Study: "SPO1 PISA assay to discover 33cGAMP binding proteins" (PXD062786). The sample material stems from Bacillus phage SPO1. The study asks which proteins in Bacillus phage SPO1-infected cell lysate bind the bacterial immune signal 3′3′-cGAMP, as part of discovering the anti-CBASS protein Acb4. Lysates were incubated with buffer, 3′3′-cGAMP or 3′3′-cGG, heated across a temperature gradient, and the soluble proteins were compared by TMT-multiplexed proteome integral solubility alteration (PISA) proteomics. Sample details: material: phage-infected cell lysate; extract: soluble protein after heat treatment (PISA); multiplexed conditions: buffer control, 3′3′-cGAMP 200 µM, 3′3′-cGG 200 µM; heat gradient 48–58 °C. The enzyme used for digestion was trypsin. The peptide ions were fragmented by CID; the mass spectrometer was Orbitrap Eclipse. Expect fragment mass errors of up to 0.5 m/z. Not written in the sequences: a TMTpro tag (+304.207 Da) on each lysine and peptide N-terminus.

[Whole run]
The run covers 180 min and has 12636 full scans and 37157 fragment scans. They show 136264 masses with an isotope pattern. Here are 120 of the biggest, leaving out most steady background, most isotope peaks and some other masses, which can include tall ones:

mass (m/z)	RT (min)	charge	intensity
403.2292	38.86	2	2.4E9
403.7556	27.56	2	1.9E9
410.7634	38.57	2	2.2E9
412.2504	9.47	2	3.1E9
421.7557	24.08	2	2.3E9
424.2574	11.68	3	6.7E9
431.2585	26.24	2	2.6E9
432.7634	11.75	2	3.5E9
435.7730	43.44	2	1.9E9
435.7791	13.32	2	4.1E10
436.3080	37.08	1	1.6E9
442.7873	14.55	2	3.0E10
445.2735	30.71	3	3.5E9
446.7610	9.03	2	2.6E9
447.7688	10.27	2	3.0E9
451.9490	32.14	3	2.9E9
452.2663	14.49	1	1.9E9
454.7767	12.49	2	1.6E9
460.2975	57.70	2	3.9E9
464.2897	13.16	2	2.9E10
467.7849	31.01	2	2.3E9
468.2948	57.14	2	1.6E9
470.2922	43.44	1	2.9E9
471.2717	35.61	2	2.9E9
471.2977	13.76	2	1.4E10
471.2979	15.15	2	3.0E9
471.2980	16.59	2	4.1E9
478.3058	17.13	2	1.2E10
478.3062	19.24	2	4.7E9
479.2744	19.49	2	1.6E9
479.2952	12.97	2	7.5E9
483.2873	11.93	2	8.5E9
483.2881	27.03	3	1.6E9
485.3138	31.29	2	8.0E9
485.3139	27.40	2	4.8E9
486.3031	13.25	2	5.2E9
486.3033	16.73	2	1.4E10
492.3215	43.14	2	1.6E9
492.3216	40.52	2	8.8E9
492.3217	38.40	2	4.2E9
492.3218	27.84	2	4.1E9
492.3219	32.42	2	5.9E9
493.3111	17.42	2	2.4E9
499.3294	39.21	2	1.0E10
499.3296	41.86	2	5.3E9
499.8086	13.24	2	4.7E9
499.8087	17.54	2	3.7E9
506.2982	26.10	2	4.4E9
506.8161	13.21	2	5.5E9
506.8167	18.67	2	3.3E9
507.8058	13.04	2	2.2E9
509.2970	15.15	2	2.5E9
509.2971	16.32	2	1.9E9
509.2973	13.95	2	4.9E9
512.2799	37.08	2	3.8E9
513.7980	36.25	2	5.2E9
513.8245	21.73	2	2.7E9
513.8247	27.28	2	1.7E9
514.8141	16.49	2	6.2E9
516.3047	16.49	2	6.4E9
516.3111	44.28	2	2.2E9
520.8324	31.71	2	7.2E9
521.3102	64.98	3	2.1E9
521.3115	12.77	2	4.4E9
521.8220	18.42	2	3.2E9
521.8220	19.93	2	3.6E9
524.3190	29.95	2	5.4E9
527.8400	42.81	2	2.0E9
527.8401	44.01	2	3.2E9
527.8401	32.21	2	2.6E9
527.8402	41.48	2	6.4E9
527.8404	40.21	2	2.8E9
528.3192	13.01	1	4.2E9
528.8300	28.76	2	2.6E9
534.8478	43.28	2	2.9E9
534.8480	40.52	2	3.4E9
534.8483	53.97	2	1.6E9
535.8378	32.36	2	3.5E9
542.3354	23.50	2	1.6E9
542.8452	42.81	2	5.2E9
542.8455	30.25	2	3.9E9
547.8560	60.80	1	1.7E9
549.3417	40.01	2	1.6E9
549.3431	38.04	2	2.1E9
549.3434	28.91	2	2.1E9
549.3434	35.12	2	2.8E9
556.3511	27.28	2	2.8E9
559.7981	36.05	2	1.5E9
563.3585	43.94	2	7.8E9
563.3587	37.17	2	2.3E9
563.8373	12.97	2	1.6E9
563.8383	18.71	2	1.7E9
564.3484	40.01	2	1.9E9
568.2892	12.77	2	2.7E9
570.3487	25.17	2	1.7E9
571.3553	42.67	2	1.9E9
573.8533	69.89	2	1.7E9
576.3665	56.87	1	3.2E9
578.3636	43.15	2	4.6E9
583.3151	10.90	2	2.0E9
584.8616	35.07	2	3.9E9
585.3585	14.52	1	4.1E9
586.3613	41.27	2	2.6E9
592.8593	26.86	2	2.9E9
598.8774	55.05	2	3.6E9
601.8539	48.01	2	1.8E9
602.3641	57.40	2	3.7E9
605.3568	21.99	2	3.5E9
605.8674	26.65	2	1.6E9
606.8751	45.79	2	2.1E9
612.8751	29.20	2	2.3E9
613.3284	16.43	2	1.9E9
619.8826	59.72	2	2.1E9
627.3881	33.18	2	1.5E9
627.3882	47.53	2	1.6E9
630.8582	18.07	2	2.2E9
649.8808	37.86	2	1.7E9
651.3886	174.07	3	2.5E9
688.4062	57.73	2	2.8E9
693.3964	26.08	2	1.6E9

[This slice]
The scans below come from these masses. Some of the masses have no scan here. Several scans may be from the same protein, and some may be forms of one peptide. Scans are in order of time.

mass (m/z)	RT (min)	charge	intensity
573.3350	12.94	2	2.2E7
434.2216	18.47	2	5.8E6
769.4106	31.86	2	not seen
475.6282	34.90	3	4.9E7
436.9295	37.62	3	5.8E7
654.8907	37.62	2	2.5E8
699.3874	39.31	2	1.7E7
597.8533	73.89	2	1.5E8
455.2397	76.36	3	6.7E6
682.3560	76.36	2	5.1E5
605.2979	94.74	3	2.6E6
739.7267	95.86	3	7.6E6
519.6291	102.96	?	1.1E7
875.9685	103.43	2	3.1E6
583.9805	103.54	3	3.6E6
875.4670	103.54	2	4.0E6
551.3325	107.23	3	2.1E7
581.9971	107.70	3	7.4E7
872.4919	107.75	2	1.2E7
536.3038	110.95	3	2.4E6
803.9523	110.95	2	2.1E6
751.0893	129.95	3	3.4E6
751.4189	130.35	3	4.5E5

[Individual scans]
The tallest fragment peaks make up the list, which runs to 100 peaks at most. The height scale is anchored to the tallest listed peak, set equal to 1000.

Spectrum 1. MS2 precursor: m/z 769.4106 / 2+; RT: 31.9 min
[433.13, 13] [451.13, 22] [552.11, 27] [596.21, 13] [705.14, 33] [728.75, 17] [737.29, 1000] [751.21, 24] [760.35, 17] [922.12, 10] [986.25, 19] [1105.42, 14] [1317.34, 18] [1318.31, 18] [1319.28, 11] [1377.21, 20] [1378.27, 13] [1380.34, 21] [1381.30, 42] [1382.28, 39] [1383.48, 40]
Fragment matches: 451.13 y1 +K | 552.11 y2 +T | 596.21 b3 +GAY
Proposed sequence: GAYM[+15.9949]NETK, probability 0.90

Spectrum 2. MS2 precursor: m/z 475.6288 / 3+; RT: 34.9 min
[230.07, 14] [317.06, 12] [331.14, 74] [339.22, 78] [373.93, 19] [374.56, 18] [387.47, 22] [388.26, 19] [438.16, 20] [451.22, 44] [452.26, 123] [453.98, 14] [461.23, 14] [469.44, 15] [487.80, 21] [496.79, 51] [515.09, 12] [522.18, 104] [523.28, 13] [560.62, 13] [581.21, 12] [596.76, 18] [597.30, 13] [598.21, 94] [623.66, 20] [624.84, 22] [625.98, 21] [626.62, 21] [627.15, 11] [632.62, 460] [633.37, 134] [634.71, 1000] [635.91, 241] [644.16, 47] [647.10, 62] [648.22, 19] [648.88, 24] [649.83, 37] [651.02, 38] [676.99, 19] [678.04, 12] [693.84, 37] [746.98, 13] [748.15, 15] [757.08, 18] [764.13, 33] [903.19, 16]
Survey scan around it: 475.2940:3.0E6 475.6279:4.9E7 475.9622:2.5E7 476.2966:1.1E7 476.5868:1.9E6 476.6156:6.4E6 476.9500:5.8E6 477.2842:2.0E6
Fragment matches: 451.22 y1 +K | 522.18 y2 +A | 651.02 y3 +E | 764.13 y4 +I | 331.14 b3++ +RAE | 387.47 b4++ +I | 452.26 b5++ +E | 487.80 b6++ +A | 644.16 b3-NH3 | 633.37 a3 or y3-H2O | 523.28 y2 isotope
Proposed sequence: RAEIEAK, probability 0.98

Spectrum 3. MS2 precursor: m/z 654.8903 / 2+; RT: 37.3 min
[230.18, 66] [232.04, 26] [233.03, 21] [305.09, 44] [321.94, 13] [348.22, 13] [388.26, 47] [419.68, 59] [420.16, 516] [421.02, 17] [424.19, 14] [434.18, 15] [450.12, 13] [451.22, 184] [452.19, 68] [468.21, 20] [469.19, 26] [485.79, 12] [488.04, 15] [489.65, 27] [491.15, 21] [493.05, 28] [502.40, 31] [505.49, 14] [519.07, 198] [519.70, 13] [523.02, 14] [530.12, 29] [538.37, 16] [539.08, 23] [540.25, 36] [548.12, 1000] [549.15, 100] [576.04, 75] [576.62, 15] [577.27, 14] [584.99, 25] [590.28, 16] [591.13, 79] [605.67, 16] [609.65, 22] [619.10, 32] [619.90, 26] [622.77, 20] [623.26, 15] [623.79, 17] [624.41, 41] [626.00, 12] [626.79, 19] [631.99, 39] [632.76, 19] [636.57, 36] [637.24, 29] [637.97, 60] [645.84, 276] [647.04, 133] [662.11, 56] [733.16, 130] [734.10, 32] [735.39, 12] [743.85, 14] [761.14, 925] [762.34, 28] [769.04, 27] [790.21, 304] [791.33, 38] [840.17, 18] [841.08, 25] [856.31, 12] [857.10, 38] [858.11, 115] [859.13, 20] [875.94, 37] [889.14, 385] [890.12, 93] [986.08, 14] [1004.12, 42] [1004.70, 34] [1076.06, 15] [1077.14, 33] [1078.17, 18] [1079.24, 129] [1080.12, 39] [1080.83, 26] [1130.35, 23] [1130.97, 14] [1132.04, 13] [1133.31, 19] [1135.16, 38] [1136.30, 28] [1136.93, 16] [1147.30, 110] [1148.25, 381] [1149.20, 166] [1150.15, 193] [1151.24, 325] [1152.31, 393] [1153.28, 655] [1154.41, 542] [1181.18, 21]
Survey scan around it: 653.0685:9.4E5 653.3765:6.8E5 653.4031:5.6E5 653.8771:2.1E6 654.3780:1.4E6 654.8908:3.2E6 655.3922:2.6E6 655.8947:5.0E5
Fragment matches: 451.22 y1 +K | 662.11 y3 +NP | 733.16 y4 +A | 790.21 y5 +G | 889.14 y6 +V | 420.16 b1 +D | 519.07 b2 +V | 576.04 b3 +G | 761.14 b5 +AN | 858.11 b6 +P | 530.12 y2-H2O | 491.15 a2 | 619.10 a4 | 548.12 y2 or a3 | 645.84 precursor-H2O++ | 421.02 b1 isotope | 452.19 y1 isotope | 734.10 y4 isotope | 791.33 y5 isotope | 859.13 b6 isotope | 890.12 y6 isotope
Proposed sequence: DVGANPK, probability 0.99

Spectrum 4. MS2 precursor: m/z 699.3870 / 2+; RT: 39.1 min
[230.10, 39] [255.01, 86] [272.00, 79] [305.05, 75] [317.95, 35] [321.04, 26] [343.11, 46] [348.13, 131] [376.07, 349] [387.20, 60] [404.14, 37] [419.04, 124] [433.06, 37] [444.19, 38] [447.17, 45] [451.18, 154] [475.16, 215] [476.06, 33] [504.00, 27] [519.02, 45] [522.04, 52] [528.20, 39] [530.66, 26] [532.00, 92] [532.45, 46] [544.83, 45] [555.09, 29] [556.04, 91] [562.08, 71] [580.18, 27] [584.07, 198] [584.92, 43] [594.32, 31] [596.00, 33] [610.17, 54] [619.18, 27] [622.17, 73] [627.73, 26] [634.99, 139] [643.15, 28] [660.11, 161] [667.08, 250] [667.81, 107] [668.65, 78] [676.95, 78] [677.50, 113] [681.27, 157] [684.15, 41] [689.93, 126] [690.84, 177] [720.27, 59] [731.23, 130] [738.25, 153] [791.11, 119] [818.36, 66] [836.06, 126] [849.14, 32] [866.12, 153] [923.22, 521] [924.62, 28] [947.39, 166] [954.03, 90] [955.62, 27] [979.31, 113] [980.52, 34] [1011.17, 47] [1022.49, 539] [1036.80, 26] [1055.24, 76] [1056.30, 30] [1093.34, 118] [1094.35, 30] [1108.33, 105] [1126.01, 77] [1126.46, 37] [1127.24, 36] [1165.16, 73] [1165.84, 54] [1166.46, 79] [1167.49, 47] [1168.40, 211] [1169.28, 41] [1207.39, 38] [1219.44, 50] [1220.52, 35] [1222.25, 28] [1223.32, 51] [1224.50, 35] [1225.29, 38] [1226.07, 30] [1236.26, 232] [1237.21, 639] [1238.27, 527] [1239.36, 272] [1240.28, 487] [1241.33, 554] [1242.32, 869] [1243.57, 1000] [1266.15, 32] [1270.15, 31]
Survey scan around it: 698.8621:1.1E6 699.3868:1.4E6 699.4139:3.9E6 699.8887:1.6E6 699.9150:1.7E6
Fragment matches: 272.00 y2 +PR | 343.11 y3 +A | 444.19 y4 +T | 836.06 y8 | 419.04 y8++ | 923.22 y9 +S | 1022.49 y10 +V | 376.07 b1 +A | 475.16 b2 +V | 562.08 b3 +S | 619.18 b4 +G | 720.27 b5 +T | 791.11 b6 +A | 1126.46 b9 +YTA | 255.01 y2-NH3 | 818.36 y8-H2O | 1108.33 b9-H2O | 348.13 a1 | 447.17 a2 | 476.06 b2 isotope
Proposed sequence: AVSGTAYTAPR, probability 0.99

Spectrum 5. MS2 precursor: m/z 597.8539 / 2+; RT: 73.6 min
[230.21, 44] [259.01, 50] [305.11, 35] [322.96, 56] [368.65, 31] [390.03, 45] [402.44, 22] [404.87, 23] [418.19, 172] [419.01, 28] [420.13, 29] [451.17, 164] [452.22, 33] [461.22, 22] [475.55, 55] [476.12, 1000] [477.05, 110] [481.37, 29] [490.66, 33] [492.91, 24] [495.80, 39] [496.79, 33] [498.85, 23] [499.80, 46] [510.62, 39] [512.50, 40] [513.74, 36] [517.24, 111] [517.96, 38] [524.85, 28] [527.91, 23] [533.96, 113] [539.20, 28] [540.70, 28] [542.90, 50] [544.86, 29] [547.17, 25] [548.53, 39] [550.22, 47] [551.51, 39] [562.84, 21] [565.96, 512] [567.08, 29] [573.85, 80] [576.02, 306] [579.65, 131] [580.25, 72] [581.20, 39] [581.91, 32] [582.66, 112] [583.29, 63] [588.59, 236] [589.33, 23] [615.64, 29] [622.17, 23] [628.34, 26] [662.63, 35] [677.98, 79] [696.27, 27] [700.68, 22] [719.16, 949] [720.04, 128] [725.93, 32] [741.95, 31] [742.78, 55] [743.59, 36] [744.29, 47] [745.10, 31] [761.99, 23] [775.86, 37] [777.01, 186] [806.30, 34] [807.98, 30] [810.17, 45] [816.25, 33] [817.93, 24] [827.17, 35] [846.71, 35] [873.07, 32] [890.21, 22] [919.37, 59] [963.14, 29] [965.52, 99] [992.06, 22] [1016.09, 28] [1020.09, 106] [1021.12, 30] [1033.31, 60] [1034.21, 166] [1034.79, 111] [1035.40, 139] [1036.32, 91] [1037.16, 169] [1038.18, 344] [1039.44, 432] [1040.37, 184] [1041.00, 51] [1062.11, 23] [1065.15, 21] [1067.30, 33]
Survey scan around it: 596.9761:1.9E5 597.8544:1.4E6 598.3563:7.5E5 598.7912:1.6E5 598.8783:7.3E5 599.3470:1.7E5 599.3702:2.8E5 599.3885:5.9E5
Fragment matches: 476.12 y4 | 418.19 b1 +I | 517.24 b2 +V | 719.16 b4 +SD | 806.30 b5 +S | 919.37 b6 +L | 259.01 y2-NH3 | 588.59 precursor-H2O++ | 419.01 b1 isotope | 477.05 y4 isotope | 720.04 b4 isotope
Proposed sequence: IVSDSLTR, probability 0.75

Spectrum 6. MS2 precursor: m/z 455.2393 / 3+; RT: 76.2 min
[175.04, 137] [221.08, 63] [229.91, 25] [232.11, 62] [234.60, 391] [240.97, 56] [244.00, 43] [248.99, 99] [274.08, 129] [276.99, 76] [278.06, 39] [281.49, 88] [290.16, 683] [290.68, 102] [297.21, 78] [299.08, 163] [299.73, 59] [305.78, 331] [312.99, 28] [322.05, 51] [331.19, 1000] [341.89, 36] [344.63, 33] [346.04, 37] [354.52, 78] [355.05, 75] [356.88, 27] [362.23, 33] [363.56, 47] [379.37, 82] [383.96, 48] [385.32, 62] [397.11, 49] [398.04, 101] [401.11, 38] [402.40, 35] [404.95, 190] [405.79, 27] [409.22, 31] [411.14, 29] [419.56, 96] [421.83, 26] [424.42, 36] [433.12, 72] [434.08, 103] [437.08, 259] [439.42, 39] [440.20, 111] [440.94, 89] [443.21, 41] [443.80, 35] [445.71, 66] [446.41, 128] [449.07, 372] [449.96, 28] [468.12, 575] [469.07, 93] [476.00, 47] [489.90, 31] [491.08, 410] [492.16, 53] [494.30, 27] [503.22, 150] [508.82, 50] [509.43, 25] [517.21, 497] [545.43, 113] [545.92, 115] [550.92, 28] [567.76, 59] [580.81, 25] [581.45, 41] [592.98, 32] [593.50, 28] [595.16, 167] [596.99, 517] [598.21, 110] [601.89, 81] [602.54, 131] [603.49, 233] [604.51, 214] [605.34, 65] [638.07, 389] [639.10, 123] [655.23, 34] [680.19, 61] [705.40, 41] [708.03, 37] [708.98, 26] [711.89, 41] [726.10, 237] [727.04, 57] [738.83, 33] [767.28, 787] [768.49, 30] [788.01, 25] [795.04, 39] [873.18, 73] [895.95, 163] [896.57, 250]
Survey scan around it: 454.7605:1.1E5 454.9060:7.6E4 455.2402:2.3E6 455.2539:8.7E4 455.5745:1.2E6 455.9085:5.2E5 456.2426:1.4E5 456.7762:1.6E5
Fragment matches: 175.04 y1 +R | 274.08 y2 +V | 331.19 y3 +G | 468.12 y4 +H | 234.60 y4++ | 596.99 y5 +E | 299.08 y5++ | 726.10 y6 +E | 437.08 y7++ +F | 491.08 b1 +W | 638.07 b2 +F | 767.28 b3 +E | 517.21 b5++ +EH | 545.92 b6++ +G | 595.16 b7++ +V | 469.07 y4 isotope | 492.16 b1 isotope | 639.10 b2 isotope | 727.04 y6 isotope
Proposed sequence: WFEEHGVR, probability 0.99

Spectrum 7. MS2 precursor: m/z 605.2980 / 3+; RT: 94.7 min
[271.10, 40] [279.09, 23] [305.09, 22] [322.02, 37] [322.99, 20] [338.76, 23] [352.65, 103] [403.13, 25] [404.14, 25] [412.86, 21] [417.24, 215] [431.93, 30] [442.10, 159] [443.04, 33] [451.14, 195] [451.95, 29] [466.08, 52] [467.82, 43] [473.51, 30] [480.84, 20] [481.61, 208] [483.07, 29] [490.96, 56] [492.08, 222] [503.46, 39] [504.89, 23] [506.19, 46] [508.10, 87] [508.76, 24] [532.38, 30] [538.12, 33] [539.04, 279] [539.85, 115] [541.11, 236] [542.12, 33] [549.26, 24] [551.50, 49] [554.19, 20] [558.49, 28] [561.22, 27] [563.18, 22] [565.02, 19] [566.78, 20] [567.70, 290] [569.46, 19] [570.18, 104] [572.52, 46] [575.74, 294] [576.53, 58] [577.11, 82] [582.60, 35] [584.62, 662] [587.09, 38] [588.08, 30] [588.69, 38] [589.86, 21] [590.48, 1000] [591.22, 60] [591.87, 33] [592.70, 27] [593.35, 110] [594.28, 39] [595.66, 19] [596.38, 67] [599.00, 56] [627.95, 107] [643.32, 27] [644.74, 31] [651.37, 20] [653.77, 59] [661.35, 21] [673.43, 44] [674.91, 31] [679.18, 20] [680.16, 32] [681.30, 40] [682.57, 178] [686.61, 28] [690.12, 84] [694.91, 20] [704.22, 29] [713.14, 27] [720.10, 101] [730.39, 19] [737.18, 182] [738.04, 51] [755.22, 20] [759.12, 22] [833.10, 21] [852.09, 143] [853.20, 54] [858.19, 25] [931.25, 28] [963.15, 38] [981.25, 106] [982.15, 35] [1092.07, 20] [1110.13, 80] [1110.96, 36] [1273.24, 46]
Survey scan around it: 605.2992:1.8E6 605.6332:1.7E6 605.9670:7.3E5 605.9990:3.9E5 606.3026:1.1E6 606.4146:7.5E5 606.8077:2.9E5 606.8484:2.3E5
Fragment matches: 322.02 y2 +FR | 508.10 y3 +W | 680.16 y5 +AT | 737.18 y6 +G | 852.09 y7 +D | 981.25 y8 +E | 686.61 y11++ +VYE | 442.10 b1 +H | 541.11 b2 +V | 704.22 b3 +Y | 352.65 b3++ | 417.24 b4++ +E | 481.61 b5++ +E | 539.04 b6++ +D | 567.70 b7++ +G | 653.77 b9++ +AT | 443.04 b1 isotope | 542.12 b2 isotope | 738.04 y6 isotope | 853.20 y7 isotope | 982.15 y8 isotope
Proposed sequence: HVYEEDGATWFR, probability 0.99

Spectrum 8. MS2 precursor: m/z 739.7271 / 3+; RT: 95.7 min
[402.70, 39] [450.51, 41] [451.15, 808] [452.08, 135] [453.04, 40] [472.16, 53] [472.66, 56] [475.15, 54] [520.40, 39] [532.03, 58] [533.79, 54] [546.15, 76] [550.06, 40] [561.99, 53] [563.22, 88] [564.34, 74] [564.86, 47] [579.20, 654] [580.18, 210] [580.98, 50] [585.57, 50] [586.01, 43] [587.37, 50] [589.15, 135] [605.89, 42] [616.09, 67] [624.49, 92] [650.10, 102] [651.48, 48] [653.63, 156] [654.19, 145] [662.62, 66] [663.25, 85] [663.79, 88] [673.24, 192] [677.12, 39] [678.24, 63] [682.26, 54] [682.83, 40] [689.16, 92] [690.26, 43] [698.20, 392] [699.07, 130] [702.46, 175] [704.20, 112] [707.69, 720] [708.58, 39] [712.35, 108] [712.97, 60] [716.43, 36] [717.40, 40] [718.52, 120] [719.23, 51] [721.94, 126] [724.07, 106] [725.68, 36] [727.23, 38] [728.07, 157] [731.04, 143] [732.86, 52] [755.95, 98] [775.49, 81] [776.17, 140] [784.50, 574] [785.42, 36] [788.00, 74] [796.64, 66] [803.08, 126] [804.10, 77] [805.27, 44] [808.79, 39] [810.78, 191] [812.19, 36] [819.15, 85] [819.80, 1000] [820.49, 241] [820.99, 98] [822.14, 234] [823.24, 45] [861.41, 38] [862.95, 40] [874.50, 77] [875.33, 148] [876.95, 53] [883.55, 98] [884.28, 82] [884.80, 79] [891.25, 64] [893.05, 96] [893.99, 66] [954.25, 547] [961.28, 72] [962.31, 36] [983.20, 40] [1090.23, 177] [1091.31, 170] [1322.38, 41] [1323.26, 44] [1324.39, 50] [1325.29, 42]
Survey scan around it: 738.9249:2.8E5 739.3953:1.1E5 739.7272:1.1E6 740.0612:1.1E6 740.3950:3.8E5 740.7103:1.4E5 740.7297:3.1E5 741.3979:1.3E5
Fragment matches: 451.15 y1 +K | 579.20 y2 +Q | 650.10 y3 +A | 822.14 y5 +DG | 707.69 y11++ | 475.15 b2 +GL | 702.46 b4 +NI | 961.28 b7 +TSA | 1324.39 b10 +ESM[+15.9949] | 663.25 b10++ | 698.20 b11++ +A | 755.95 b12++ +D | 784.50 b13++ +G | 819.80 b14++ +A | 884.28 b15++ +Q | 653.63 b10-H2O++ | 810.78 b14-H2O++ | 589.15 b3 or b9++ | 689.16 y4-H2O or b11-H2O++ | 452.08 y1 isotope | 580.18 y2 isotope | 823.24 y5 isotope | 962.31 b7 isotope | 1325.29 b10 isotope
Proposed sequence: GLNITSAESM[+15.9949]ADGAQK, probability 0.99

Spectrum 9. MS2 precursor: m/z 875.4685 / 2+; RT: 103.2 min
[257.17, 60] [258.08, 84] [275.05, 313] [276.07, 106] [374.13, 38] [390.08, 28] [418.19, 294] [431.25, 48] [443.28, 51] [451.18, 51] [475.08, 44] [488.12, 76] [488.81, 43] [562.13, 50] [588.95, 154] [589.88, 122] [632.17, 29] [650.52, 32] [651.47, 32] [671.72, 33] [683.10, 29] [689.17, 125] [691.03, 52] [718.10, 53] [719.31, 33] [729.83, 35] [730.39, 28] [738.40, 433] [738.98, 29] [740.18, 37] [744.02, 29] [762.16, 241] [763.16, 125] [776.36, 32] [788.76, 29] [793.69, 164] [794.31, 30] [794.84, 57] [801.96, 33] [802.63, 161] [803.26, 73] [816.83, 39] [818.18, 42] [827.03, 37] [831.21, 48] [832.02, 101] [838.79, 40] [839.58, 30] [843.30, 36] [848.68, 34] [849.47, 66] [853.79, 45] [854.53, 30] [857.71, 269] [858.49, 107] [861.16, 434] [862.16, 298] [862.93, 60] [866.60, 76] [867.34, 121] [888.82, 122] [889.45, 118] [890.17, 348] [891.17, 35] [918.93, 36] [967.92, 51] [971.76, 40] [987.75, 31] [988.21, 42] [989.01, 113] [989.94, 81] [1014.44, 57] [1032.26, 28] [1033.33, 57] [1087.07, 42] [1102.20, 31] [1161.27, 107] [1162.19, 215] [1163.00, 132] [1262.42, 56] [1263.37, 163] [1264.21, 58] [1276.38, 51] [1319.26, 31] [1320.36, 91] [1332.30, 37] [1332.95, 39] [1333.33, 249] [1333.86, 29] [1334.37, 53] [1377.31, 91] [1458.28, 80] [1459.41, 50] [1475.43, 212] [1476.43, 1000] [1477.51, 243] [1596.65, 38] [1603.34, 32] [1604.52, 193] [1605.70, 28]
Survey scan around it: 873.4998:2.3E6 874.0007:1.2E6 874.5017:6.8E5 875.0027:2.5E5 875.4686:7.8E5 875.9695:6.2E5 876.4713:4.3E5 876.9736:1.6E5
Fragment matches: 275.05 y2 +QQ | 374.13 y3 +V | 488.12 y5 +GG | 588.95 y6 +T | 718.10 y7 +E | 832.02 y8 +N | 988.21 y10 +VG | 1332.30 y14 | 418.19 b1 +I | 475.08 b2 +G | 562.13 b3 +S | 762.16 b5 +SL | 861.16 b6 +V | 1032.26 b8 +GN | 1161.27 b9 +E | 1262.42 b10 +T | 1475.43 b13 +GGV | 843.30 b6-H2O | 1014.44 b8-H2O | 390.08 a1 | 763.16 b5 isotope | 862.16 b6 isotope
Proposed sequence: IGSSLVGNETGGVQQ, probability 0.99

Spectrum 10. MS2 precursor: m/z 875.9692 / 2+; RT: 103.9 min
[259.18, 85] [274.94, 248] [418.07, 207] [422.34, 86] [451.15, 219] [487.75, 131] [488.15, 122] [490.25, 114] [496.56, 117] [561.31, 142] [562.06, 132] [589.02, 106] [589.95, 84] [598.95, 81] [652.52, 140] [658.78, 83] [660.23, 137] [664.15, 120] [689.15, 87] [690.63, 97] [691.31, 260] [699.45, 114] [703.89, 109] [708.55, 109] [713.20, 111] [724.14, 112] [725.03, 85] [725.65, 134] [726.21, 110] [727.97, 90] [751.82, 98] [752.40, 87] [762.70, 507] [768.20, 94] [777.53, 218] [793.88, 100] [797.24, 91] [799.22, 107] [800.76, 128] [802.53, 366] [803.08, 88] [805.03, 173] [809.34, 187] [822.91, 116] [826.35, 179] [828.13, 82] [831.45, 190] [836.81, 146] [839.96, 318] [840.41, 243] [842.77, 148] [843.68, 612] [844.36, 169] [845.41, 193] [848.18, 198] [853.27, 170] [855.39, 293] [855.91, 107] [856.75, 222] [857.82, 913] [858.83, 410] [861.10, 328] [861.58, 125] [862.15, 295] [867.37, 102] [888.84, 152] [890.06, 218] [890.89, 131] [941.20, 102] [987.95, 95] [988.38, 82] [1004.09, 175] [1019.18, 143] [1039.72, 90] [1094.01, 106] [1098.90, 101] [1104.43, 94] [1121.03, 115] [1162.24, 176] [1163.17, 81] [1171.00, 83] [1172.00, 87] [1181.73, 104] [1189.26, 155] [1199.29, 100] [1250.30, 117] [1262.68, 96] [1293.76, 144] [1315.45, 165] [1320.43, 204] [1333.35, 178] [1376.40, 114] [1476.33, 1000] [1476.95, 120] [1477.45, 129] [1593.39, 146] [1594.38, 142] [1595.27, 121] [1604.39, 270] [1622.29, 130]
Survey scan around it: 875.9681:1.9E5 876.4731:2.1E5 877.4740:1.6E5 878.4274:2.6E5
Fragment matches: 274.94 y2 +QQ | 488.15 y5 +GGV | 589.02 y6 +T | 988.38 y10 | 418.07 b1 +I | 562.06 b3 +GS | 861.10 b6 +SLV | 1262.68 b10 | 1376.40 b12 +GG | 1315.45 y14-NH3
Proposed sequence: IGSSLVGNETGGVQQ isolated at M+1, probability 0.60

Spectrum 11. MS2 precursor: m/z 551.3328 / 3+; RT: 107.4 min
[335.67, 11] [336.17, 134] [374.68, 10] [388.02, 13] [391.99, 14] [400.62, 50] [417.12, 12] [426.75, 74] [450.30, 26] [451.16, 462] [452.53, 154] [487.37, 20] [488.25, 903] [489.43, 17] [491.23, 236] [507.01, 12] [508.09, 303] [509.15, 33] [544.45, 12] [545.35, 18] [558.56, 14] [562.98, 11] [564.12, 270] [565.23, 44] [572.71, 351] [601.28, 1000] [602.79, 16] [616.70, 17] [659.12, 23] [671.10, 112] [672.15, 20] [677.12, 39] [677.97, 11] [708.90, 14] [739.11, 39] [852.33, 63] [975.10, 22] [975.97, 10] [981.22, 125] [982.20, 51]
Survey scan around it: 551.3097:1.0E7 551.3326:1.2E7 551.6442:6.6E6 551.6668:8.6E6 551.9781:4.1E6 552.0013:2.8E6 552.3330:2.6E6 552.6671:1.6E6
Fragment matches: 451.16 y1 +K | 564.12 y2 +I | 677.12 y3 +L | 452.53 b6++ | 975.10 b7 +A | 488.25 b7++ | 601.28 b9++ +LI | 659.12 y3-H2O | 565.23 y2 isotope | 677.97 y3 isotope | 975.97 b7 isotope
Proposed sequence: EQEAAAALIK, probability 0.99

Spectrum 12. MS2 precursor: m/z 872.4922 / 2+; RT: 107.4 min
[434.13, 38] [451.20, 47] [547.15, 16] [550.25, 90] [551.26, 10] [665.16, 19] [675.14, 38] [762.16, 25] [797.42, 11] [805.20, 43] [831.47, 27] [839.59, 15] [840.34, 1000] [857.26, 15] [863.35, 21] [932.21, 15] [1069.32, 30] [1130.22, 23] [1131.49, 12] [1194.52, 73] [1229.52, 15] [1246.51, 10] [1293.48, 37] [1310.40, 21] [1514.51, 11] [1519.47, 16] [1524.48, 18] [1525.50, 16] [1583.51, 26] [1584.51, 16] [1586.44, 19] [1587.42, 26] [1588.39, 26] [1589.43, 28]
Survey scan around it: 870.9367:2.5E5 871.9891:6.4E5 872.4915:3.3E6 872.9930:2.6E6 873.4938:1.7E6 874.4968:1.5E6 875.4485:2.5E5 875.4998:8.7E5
Fragment matches: 451.20 y1 +K | 550.25 y2 +V | 665.16 y3 +D | 1069.32 y7 | 1310.40 y9 +LQ | 675.14 b3 +ELQ | 762.16 b4 +S | 1194.52 b8 | 863.35 precursor-H2O++ | 551.26 y2 isotope
Proposed sequence: ELQSLGM[+15.9949]DVK, probability 0.99

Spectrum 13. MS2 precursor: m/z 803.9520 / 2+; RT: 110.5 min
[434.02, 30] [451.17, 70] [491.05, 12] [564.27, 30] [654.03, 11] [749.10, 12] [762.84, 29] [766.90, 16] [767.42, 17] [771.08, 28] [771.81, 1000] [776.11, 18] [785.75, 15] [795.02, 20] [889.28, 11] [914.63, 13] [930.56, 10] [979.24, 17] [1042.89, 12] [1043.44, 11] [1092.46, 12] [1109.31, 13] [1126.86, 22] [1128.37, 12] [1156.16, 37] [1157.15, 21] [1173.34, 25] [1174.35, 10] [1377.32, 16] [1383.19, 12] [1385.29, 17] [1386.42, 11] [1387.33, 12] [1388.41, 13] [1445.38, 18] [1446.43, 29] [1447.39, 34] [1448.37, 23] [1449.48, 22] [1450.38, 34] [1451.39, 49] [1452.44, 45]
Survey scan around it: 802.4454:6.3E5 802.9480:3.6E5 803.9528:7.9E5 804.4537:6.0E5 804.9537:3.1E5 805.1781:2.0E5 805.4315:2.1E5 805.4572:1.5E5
Fragment matches: 451.17 y1 +K | 564.27 y2 +I | 1173.34 y7 | 434.02 b1 +E | 1174.35 y7 isotope
Proposed sequence: EGYLM[+15.9949]EIK, probability 0.90

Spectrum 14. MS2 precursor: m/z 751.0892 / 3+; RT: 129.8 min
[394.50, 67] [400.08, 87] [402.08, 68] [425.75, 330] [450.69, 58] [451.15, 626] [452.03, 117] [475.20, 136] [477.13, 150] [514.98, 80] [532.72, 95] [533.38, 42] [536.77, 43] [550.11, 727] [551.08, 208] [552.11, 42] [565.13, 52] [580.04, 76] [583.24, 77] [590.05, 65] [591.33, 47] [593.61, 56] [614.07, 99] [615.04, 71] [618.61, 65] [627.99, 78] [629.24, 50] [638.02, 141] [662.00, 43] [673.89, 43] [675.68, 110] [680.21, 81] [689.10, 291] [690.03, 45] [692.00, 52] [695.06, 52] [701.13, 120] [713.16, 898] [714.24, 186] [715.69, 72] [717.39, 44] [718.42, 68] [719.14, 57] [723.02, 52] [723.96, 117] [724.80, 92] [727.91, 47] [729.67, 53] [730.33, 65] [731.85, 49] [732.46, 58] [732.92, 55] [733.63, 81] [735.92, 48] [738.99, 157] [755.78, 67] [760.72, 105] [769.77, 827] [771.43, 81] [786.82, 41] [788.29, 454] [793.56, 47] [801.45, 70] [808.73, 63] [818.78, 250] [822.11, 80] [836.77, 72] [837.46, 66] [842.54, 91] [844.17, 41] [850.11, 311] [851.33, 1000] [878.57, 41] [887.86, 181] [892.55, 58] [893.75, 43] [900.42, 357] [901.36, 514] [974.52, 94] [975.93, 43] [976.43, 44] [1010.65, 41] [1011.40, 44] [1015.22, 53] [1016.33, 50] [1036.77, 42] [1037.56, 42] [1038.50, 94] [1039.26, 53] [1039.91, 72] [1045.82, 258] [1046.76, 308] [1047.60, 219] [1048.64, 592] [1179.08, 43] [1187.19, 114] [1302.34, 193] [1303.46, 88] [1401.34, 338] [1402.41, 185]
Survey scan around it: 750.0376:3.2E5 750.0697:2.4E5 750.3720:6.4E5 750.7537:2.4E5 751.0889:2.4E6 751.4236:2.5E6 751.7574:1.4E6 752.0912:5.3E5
Fragment matches: 451.15 y1 +K | 550.11 y2 +V | 713.16 y3 +Y | 850.11 y4 +H | 425.75 y4++ | 475.20 y5++ +V | 532.72 y6++ +D | 618.61 y8++ +GD | 675.68 y9++ +N | 887.86 y13++ | 477.13 b2 +GD | 689.10 b4 +IV | 788.29 b5 +V | 901.36 b6 +L | 1015.22 b7 +N | 1302.34 b10 +GDD | 1401.34 b11 +V | 701.13 b11++ | 769.77 b12++ +H | 851.33 b13++ +Y | 760.72 b12-H2O++ | 452.03 y1 isotope | 551.08 y2 isotope | 690.03 b4 isotope | 714.24 y3 isotope | 1303.46 b10 isotope | 1402.41 b11 isotope
Proposed sequence: GDIVVLNGDDVHYVK, probability 0.99

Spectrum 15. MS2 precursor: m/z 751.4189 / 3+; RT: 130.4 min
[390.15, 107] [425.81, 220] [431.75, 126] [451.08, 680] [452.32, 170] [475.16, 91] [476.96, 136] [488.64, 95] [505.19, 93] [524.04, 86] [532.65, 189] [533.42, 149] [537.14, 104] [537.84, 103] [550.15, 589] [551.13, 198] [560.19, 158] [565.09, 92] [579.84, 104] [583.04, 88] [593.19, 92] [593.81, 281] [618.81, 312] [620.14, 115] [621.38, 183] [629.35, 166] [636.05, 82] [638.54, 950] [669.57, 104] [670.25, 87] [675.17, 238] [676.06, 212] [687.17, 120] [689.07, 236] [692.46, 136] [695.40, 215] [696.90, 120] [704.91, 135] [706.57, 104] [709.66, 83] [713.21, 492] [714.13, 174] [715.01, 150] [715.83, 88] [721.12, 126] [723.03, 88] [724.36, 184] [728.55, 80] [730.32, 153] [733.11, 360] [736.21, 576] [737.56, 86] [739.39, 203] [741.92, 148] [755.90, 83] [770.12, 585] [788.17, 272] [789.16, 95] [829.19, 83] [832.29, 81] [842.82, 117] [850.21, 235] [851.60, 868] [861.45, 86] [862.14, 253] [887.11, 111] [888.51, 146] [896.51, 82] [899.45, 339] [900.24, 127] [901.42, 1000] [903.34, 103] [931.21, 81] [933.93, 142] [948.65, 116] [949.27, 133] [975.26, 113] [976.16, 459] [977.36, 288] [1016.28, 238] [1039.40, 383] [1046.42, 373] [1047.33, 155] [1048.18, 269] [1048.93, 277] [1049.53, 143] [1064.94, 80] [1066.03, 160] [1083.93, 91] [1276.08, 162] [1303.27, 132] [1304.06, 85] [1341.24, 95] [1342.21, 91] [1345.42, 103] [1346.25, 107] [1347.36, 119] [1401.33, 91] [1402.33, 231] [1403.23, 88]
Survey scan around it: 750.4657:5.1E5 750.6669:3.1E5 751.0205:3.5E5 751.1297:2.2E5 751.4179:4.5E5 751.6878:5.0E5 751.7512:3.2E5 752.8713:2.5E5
Relative to scan 14, the neutral mass is about 0.99 Da heavier. Recurring here: scan 14's b5, b12++, b13++, y1, y2, y3, y4 and y8++.
Fragment matches: 451.08 y1 +K | 550.15 y2 +V | 713.21 y3 +Y | 850.21 y4 +H | 949.27 y5 +V | 618.81 y8++ +GDD | 733.11 y10++ +LN[+0.9840] | 888.51 y13++ +IVV | 476.96 b2 +GD | 689.07 b4 +IV | 788.17 b5 +V | 1016.28 b7 +LN[+0.9840] | 537.14 b8++ +G | 770.12 b12++ | 851.60 b13++ +Y | 901.42 b14++ or b6 | 551.13 y2 isotope | 714.13 y3 isotope | 789.16 b5 isotope
Proposed sequence: GDIVVLN[+0.9840]GDDVHYVK, probability 0.90

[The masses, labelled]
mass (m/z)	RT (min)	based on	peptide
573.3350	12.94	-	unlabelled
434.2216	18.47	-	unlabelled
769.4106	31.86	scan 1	GAYM[+15.9949]NETK
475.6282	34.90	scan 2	RAEIEAK
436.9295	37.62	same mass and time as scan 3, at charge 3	DVGANPK
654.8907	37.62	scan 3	DVGANPK
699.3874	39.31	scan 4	AVSGTAYTAPR
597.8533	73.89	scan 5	IVSDSLTR (uncertain)
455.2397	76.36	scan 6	WFEEHGVR
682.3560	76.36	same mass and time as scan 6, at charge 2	WFEEHGVR
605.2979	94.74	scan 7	HVYEEDGATWFR
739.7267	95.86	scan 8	GLNITSAESM[+15.9949]ADGAQK
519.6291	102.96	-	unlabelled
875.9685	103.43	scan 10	IGSSLVGNETGGVQQ isolated at M+1 (uncertain)
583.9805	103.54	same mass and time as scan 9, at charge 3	IGSSLVGNETGGVQQ
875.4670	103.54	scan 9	IGSSLVGNETGGVQQ
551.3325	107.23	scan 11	EQEAAAALIK
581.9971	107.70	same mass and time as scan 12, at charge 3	ELQSLGM[+15.9949]DVK
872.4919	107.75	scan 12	ELQSLGM[+15.9949]DVK
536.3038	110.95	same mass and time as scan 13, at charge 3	EGYLM[+15.9949]EIK
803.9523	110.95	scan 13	EGYLM[+15.9949]EIK
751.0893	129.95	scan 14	GDIVVLNGDDVHYVK
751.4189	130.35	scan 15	GDIVVLN[+0.9840]GDDVHYVK